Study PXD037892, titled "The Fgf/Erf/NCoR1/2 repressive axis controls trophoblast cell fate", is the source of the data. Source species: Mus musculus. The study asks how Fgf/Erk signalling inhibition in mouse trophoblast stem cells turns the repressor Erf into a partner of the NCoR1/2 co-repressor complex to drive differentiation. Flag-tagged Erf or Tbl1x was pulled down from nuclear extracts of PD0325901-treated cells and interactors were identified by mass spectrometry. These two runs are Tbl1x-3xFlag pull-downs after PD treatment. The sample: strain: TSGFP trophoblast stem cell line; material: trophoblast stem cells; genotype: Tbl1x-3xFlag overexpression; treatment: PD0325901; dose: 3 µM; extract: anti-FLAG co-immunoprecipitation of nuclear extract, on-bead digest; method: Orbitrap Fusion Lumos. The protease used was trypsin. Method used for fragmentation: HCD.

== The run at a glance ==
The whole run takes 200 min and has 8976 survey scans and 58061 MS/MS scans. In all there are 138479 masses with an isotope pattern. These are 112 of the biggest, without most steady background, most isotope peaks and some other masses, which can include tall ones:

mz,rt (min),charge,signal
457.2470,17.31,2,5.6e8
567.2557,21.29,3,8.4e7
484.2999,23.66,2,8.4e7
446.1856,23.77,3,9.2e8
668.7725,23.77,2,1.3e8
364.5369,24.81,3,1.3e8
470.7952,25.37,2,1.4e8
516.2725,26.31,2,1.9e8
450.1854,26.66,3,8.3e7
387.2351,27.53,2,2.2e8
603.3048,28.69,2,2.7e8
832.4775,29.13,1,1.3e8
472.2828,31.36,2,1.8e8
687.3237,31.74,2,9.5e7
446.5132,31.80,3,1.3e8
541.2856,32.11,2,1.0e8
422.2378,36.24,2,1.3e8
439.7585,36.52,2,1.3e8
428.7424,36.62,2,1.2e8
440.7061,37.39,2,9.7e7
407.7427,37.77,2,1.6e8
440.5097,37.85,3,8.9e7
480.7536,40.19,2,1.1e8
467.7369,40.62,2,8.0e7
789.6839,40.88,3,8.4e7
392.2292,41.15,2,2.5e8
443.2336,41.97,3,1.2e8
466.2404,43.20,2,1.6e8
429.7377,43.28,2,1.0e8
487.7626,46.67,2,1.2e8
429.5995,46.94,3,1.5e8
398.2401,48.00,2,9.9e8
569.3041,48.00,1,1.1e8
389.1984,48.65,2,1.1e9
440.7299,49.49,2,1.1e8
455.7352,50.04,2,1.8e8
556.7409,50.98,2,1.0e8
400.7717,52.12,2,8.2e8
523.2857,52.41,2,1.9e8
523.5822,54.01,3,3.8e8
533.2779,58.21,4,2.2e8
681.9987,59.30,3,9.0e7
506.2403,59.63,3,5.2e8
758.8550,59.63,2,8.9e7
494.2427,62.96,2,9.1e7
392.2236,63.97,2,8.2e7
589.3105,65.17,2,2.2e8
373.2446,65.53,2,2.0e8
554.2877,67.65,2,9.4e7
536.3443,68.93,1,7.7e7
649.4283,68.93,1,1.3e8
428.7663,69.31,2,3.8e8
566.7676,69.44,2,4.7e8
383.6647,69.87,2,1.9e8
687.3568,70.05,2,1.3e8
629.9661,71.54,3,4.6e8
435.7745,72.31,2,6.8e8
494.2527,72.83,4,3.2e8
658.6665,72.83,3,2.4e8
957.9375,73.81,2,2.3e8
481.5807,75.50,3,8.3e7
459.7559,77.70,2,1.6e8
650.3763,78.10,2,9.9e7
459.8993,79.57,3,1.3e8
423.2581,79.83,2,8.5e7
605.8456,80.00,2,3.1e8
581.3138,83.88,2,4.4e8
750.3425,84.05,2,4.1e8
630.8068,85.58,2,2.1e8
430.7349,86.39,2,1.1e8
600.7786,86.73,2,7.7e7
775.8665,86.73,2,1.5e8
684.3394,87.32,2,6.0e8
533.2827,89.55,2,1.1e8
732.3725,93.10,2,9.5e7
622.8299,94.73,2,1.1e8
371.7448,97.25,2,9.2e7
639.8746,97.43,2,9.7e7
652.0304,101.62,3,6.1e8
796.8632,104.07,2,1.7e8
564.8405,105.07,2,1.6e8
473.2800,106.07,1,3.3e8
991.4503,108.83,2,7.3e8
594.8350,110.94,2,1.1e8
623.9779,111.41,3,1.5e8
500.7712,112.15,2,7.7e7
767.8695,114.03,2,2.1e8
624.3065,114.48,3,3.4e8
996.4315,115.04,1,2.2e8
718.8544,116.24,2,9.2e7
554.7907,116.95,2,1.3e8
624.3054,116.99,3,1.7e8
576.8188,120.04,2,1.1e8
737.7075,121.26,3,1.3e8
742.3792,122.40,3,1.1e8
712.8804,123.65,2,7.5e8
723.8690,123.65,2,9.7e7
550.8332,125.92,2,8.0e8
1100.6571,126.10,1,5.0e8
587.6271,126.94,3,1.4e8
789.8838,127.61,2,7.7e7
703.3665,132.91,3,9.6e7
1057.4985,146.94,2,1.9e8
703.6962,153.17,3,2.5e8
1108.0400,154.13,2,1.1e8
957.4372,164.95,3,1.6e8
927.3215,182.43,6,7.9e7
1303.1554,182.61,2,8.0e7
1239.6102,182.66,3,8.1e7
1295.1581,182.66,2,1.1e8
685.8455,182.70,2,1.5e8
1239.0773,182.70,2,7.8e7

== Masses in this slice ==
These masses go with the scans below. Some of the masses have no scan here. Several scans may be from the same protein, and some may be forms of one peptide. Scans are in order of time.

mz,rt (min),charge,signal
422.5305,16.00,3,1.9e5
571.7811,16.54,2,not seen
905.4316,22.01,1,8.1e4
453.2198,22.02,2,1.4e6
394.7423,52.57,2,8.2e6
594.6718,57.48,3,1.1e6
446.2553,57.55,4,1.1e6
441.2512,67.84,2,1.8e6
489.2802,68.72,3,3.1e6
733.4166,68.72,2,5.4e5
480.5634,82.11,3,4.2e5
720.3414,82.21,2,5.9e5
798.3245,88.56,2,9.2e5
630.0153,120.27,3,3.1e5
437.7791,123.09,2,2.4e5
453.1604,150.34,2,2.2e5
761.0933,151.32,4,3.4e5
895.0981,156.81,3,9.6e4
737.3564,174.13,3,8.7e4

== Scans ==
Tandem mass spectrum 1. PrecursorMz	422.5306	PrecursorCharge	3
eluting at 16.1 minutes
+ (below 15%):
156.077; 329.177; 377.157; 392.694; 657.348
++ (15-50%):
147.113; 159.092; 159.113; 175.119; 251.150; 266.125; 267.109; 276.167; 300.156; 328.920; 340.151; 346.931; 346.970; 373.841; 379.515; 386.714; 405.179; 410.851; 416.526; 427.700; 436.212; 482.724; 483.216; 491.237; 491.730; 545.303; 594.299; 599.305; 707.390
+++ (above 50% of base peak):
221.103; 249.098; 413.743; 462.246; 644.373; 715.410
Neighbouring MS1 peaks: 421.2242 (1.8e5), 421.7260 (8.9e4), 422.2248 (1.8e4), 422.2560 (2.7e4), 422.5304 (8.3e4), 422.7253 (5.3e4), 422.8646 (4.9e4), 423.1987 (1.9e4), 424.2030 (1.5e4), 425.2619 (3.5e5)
Ions assigned: [(175.119, "y1"), (276.167, "y2"), (462.246, "y3"), (599.305, "y4"), (300.156, "y4(2+)"), (392.694, "y6(2+)"), (436.212, "y7(2+)"), (379.515, "y9(3+)"), (267.109, "b2"), (427.700, "y7-17(2+)"), (491.237, "y8-18(2+)"), (491.730, "y8-17(2+)"), (249.098, "b2-18"), (377.157, "b3-18"), (416.526, "prec-18(3+)"), (266.125, "internal HQ"), (159.092, "W immonium")]
Likeliest peptide: EHQSANHWTR
Confidence in the match: high
Competing matches: n/a
From: Cingulin (Cgn, P59242)

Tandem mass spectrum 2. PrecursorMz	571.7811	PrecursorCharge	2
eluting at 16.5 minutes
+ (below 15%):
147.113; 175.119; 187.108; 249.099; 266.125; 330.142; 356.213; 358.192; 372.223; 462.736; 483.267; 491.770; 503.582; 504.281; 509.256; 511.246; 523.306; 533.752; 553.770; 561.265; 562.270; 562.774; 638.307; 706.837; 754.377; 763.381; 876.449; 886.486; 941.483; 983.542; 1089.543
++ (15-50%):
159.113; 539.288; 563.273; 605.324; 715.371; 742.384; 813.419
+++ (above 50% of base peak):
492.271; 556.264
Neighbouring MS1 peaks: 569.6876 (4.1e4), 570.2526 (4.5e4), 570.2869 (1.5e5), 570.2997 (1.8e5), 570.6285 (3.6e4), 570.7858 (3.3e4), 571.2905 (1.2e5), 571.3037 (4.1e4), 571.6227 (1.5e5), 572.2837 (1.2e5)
Ions assigned: [(175.119, "y1"), (504.281, "y4"), (605.324, "y5"), (742.384, "y6"), (813.419, "y7"), (941.483, "y8"), (330.142, "b3"), (462.736, "y8-17(2+)"), (562.774, "prec-18(2+)"), (563.273, "prec-17(2+)")]
Likeliest peptide: SNQAHTLSER
Confidence in the match: high
Competing matches: n/a
From: Inhibitor of Bruton tyrosine kinase (Ibtk, Q6ZPR6)

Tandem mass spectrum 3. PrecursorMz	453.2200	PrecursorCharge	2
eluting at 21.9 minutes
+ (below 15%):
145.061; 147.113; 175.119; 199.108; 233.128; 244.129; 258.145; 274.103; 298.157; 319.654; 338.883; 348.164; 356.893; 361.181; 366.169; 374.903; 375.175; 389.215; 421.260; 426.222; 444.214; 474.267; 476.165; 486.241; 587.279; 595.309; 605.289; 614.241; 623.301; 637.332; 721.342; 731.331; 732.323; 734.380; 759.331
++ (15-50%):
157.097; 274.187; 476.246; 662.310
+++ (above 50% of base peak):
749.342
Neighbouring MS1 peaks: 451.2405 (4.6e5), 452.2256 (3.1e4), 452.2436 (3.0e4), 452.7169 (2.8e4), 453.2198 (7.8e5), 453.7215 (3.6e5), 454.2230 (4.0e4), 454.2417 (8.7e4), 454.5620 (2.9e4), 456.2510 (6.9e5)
Ions assigned: [(175.119, "y1"), (274.187, "y2"), (389.215, "y3"), (476.246, "y4"), (605.289, "y5"), (662.310, "y6"), (749.342, "y7"), (375.175, "y7(2+)"), (157.097, "b2"), (244.129, "b3"), (587.279, "y5-18"), (366.169, "y7-18(2+)"), (614.241, "b7-18"), (444.214, "prec-18(2+)"), (145.061, "internal SG"), (274.103, "internal SGE")]
Likeliest peptide: GVSGESDVR
Confidence in the match: high
Competing matches: n/a
From: Proliferation marker protein Ki-67 (Mki67, E9PVX6)
Probably mixed in: RQNSHPYLADR, 3+, precursor 452.90. Ions: y3 361.181, y4 474.267, b4 486.241, b5 623.301, y5 637.332, y6 734.380

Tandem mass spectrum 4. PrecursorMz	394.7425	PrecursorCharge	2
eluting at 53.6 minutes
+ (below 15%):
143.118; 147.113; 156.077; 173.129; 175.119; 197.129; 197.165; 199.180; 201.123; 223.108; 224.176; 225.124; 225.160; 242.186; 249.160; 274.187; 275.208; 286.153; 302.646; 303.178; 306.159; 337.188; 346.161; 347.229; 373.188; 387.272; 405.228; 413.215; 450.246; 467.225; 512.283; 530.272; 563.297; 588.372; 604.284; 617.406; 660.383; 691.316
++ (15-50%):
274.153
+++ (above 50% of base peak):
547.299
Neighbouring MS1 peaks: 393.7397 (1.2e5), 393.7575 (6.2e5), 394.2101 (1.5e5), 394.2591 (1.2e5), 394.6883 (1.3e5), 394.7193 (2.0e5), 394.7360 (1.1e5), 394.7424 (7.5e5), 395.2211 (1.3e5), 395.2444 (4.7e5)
Ions assigned: [(175.119, "y1"), (274.187, "y2"), (405.228, "y3"), (547.299, "y5"), (274.153, "y5(2+)"), (660.383, "y6"), (242.186, "b2"), (530.272, "y5-17"), (224.176, "b2-18"), (225.160, "b2-17"), (373.188, "internal AAMV")]
Likeliest peptide: KIAAMVR
Confidence in the match: medium
Competing matches: n/a
From: Dynein axonemal heavy chain 11 (Dnah11, E9Q7N9), if the peptide is right

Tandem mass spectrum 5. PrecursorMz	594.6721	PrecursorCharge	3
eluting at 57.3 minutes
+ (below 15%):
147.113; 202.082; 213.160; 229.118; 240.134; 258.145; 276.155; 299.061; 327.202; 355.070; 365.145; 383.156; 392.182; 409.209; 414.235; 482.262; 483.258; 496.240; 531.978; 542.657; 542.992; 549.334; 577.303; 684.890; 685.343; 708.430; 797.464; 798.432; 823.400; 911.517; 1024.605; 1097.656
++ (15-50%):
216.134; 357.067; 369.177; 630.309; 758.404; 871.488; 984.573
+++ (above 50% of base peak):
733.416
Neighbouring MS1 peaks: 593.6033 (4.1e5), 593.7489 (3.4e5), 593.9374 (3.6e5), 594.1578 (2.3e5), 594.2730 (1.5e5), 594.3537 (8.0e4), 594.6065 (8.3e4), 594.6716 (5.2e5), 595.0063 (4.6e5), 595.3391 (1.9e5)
Ions assigned: [(147.113, "y1"), (276.155, "y2"), (630.309, "y5"), (758.404, "y6"), (871.488, "y7"), (984.573, "y8"), (1097.656, "y9"), (549.334, "y9(2+)"), (684.890, "y12(2+)"), (733.416, "y13(2+)"), (797.464, "y14(2+)"), (531.978, "y14(3+)"), (414.235, "b4"), (798.432, "b8"), (911.517, "b9"), (1024.605, "b10"), (258.145, "y2-18"), (216.134, "internal SK"), (240.134, "internal PAA"), (369.177, "internal PAAE"), (482.262, "internal PAAEI"), (483.258, "internal KPQE")]
Likeliest peptide: TSKPAAEILIKPQEEK
Confidence in the match: high
Competing matches: n/a
From: Proliferation marker protein Ki-67 (Mki67, E9PVX6)

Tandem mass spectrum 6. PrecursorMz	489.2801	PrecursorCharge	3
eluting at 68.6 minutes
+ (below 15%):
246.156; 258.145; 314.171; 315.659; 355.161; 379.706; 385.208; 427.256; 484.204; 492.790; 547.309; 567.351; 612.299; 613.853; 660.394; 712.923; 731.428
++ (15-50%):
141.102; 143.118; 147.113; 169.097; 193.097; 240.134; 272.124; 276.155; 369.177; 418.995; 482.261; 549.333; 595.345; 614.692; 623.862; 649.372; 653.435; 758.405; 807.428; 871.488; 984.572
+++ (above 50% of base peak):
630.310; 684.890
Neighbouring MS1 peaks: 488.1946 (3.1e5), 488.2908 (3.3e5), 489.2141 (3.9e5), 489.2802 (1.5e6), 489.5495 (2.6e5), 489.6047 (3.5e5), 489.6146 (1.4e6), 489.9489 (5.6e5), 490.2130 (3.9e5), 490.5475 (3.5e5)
Against scan 5, the neutral mass is about 316.18 Da lighter. Recurring here: scan 5's y1, y2, y5, y6, y7, y8, y9(2+) and y12(2+). Moved by the same mass: scan 5's b8 to 482.261 (b5 here), b9 to 595.345 (b6 here).
Ions assigned: [(147.113, "y1"), (276.155, "y2"), (630.310, "y5"), (315.659, "y5(2+)"), (758.405, "y6"), (379.706, "y6(2+)"), (871.488, "y7"), (984.572, "y8"), (492.790, "y8(2+)"), (549.333, "y9(2+)"), (613.853, "y10(2+)"), (649.372, "y11(2+)"), (684.890, "y12(2+)"), (169.097, "b2"), (240.134, "b3"), (369.177, "b4"), (482.261, "b5"), (595.345, "b6"), (258.145, "y2-18"), (612.299, "y5-18"), (141.102, "a2"), (567.351, "a6"), (272.124, "internal AAE"), (314.171, "internal AEI"), (355.161, "internal PQE"), (385.208, "internal AAEI"), (427.256, "internal AEIL"), (484.204, "internal PQEE")]
Likeliest peptide: PAAEILIKPQEEK
Confidence in the match: high
Competing matches: n/a
From: Proliferation marker protein Ki-67 (Mki67, E9PVX6)

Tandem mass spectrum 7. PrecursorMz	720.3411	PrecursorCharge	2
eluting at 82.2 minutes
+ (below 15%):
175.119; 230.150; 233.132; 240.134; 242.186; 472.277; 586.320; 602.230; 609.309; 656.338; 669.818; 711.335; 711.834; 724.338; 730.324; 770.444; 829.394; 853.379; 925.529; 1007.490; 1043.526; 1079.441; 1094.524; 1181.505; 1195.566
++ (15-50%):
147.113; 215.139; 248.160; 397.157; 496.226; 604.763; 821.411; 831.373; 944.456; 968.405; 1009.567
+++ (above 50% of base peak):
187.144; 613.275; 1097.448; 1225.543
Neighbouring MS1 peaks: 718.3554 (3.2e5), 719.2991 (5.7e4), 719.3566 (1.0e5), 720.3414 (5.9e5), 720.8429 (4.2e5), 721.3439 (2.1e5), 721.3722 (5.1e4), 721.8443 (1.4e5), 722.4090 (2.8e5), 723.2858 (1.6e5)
Ions assigned: [(147.113, "y1"), (248.160, "y2"), (397.157, "y3"), (496.226, "y4"), (609.309, "y5"), (724.338, "y6"), (853.379, "y7"), (968.405, "y8"), (1097.448, "y9"), (1225.543, "y10"), (613.275, "y10(2+)"), (669.818, "y11(2+)"), (215.139, "b2"), (472.277, "b4"), (831.373, "b7"), (944.456, "b8"), (1043.526, "b9"), (230.150, "y2-18"), (1079.441, "y9-18"), (604.763, "y10-17(2+)"), (187.144, "a2"), (711.335, "prec-18(2+)"), (711.834, "prec-17(2+)"), (242.186, "internal LK")]
Likeliest peptide: TLKEDEDIVC(mmts)TK
Confidence in the match: high
Competing matches: n/a
From: Proliferation marker protein Ki-67 (Mki67, E9PVX6)

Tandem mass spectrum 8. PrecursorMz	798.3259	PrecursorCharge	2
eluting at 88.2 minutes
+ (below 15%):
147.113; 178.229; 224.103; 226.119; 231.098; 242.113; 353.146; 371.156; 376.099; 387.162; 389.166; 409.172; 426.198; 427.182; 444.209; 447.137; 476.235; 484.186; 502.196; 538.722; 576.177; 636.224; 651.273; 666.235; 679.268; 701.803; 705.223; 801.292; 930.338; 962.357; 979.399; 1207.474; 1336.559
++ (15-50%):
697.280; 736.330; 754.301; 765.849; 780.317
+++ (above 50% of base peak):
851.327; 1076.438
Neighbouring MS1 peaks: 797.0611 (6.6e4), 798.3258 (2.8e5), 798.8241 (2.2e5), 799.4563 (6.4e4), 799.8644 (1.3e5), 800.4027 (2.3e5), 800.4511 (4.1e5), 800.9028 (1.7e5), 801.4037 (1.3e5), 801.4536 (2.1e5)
Ions assigned: [(147.113, "y1"), (476.235, "y4"), (851.327, "y7"), (1076.438, "y9"), (538.722, "y9(2+)"), (1207.474, "y10"), (389.166, "b4"), (962.357, "y8-17"), (242.113, "b3-18"), (371.156, "b4-18"), (502.196, "b5-18"), (226.119, "internal PQ"), (231.098, "internal TE"), (376.099, "internal PC(mmts)E"), (447.137, "internal PC(mmts)EA"), (576.177, "internal PC(mmts)EAE"), (705.223, "internal PC(mmts)EAEE")]
Likeliest peptide: GTTEMPQPC(mmts)EAEEK
Confidence in the match: fairly high
Competing matches: n/a
From: Proliferation marker protein Ki-67 (Mki67, E9PVX6)

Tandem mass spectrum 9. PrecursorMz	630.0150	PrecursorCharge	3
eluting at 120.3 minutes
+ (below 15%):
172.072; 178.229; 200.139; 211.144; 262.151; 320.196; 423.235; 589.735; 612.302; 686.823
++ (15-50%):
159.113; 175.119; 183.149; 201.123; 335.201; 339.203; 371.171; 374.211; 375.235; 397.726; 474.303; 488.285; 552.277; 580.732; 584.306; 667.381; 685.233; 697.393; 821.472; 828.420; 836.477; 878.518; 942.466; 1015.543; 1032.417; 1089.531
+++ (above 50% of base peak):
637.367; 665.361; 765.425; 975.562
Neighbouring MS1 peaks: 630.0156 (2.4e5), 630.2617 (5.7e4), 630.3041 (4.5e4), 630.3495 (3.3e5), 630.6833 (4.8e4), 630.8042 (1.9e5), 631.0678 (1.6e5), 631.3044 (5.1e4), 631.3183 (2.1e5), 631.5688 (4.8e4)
Ions assigned: nothing assigned
Likeliest peptide: no reliable match

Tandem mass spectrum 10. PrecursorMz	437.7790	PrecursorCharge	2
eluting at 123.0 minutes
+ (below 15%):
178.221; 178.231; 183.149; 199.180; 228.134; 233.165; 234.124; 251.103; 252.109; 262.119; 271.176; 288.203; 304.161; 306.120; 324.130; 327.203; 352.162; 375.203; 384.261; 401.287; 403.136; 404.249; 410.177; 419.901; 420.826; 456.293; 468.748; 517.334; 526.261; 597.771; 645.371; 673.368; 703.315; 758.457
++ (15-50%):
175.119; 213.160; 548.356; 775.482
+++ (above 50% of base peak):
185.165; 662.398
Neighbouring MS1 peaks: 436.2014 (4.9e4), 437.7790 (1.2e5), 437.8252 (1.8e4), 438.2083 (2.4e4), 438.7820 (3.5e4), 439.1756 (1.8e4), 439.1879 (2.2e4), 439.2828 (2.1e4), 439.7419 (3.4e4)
Ions assigned: [(175.119, "y1"), (288.203, "y2"), (401.287, "y3"), (548.356, "y4"), (662.398, "y5"), (775.482, "y6"), (213.160, "b2"), (327.203, "b3"), (271.176, "y2-17"), (384.261, "y3-17"), (645.371, "y5-17"), (758.457, "y6-17"), (185.165, "a2"), (228.134, "internal LN"), (234.124, "internal NF-28"), (262.119, "internal NF"), (375.203, "internal LNF")]
Likeliest peptide: VLNFLIR
Confidence in the match: high
Competing matches: n/a
From: U3 small nucleolar RNA-associated protein 15 homolog (Utp15, Q8C7V3) (or a close relative)

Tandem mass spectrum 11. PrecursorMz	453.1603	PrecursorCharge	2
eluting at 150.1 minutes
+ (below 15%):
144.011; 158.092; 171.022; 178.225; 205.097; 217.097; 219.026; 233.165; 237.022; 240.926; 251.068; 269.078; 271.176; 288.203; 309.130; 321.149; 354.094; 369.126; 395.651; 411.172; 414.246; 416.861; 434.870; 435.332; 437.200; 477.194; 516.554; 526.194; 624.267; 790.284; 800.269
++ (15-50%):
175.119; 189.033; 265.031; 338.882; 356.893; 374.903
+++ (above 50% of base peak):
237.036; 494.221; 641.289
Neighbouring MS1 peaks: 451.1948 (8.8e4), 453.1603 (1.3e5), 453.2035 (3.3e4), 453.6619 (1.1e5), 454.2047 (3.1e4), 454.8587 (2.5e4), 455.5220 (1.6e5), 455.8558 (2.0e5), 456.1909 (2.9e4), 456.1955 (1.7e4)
Ions assigned: [(175.119, "y1"), (288.203, "y2"), (437.200, "y3"), (494.221, "y4"), (641.289, "y5"), (321.149, "y5(2+)"), (790.284, "y6"), (395.651, "y6(2+)"), (265.031, "b2"), (158.092, "y1-17"), (271.176, "y2-17"), (477.194, "y4-17"), (624.267, "y5-17"), (237.036, "a2"), (205.097, "internal FG"), (354.094, "internal C(mmts)FG")]
Likeliest peptide: DC(mmts)FGC(mmts)LR
Confidence in the match: high
Competing matches: n/a
From: Barrier-to-autointegration factor (Banf1, O54962)

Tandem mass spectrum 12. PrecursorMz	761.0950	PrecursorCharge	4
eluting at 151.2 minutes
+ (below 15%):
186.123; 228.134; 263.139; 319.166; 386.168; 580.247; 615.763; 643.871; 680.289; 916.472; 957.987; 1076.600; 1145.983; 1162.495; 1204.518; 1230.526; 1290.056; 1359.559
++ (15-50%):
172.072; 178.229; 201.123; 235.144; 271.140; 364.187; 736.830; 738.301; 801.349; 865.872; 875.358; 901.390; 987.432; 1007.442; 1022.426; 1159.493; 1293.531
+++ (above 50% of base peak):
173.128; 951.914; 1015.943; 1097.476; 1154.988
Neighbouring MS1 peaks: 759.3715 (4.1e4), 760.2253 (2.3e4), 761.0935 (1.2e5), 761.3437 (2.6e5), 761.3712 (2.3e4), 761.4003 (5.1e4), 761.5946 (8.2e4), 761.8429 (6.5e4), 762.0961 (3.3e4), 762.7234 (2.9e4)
Ions assigned: [(738.301, "y7"), (875.358, "y8"), (1022.426, "y9"), (1159.493, "y10"), (580.247, "y10(2+)"), (1230.526, "y11"), (615.763, "y11(2+)"), (1359.559, "y12"), (680.289, "y12(2+)"), (736.830, "y13(2+)"), (801.349, "y14(2+)"), (865.872, "y15(2+)"), (901.390, "y16(2+)"), (951.914, "y17(2+)"), (987.432, "y18(2+)"), (1015.943, "y19(2+)"), (1097.476, "y20(2+)"), (1154.988, "y21(2+)"), (1204.518, "y22(2+)"), (1290.056, "y24(2+)"), (201.123, "b2"), (364.187, "b3"), (1145.983, "y21-18(2+)"), (173.128, "a2"), (172.072, "internal GN"), (235.144, "internal YV-28"), (263.139, "internal YV"), (271.140, "internal VGN"), (386.168, "internal GNVD")]
Likeliest peptide: SIYVGNVDYGATAEELEAHFHGC(mmts)GSVNR
Confidence in the match: high
Competing matches: n/a
From: Polyadenylate-binding protein 2 (Pabpn1, Q8CCS6)

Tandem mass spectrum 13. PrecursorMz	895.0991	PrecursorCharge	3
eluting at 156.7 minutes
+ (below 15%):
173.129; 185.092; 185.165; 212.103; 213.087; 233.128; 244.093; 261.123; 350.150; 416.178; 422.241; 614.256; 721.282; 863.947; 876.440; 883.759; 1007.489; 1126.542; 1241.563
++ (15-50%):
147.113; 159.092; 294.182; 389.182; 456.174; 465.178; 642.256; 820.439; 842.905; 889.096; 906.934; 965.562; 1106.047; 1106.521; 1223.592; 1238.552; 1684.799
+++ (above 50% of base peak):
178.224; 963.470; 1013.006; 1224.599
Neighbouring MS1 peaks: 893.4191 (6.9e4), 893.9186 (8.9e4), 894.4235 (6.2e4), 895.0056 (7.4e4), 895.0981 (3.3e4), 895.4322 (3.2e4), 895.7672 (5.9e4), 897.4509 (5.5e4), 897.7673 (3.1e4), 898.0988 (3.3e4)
Ions assigned: [(147.113, "y1"), (294.182, "y2"), (422.241, "y3"), (820.439, "y7"), (1684.799, "y14"), (842.905, "y14(2+)"), (906.934, "y15(2+)"), (963.470, "y16(2+)"), (1013.006, "y17(2+)"), (1106.047, "y18(2+)"), (212.103, "b2-18"), (213.087, "b2-17"), (456.174, "b4-17"), (642.256, "b5-17"), (889.096, "prec-18(3+)"), (244.093, "internal QD"), (159.092, "W immonium")]
Likeliest peptide: QTQDWVLQSFEETRDPAMVQFK
Confidence in the match: fairly high
Competing matches: n/a
From: Cingulin (Cgn, P59242)

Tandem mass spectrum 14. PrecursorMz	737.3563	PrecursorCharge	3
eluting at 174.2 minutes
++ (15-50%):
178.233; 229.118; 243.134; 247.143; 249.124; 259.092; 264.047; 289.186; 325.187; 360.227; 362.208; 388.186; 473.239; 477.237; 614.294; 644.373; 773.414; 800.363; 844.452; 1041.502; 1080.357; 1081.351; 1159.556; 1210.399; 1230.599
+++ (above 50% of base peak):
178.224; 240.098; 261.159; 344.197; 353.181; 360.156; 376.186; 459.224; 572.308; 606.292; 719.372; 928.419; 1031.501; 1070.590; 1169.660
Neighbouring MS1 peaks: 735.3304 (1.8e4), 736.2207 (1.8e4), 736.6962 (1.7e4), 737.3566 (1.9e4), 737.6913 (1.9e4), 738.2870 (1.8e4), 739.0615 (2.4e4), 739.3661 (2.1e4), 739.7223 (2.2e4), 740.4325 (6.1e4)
Ions assigned: [(289.186, "y3"), (360.227, "y4"), (644.373, "y7"), (773.414, "y8"), (1031.501, "y10"), (1159.556, "y11"), (1230.599, "y12"), (240.098, "b2"), (353.181, "b3"), (1041.502, "y20-17(2+)"), (325.187, "a3")]
Likeliest peptide: (pyro)-QQLEEALNAAQEEEGNLAAAK
Confidence in the match: fairly high
Competing matches: n/a
From: Cingulin (Cgn, P59242)

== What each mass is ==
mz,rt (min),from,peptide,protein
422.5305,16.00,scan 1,EHQSANHWTR,Cgn
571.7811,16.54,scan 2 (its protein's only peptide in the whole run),SNQAHTLSER,Ibtk (rests on one peptide)
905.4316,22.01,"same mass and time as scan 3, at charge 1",GVSGESDVR,Mki67
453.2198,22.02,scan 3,GVSGESDVR,Mki67
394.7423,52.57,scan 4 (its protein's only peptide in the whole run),KIAAMVR (uncertain),"Dnah11, if the peptide is right (rests on one peptide)"
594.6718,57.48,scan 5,TSKPAAEILIKPQEEK,Mki67
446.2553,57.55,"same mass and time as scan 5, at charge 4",TSKPAAEILIKPQEEK,Mki67
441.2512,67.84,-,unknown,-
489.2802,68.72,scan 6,PAAEILIKPQEEK,Mki67
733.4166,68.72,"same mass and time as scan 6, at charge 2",PAAEILIKPQEEK,Mki67
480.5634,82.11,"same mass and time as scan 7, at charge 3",TLKEDEDIVC(mmts)TK,Mki67
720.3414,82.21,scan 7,TLKEDEDIVC(mmts)TK,Mki67
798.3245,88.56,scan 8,GTTEMPQPC(mmts)EAEEK,Mki67
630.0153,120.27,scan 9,unknown,-
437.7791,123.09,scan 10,VLNFLIR,Utp15 (or a close relative)
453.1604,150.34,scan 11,DC(mmts)FGC(mmts)LR,Banf1
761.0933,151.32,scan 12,SIYVGNVDYGATAEELEAHFHGC(mmts)GSVNR,Pabpn1
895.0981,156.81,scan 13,QTQDWVLQSFEETRDPAMVQFK,Cgn
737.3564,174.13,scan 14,(pyro)-QQLEEALNAAQEEEGNLAAAK,Cgn

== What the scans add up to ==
- Scans 1, 13 and 14: 3 peptides of Cingulin (Cgn, P59242). These scans cover residues 222-231, 260-281 and 763-783 of its 1191 residues.
- Scans 3, 5, 6, 7 and 8: 5 peptides of Proliferation marker protein Ki-67 (Mki67, E9PVX6). These scans cover residues 3093-3131 and 3160-3171 of its 3177 residues.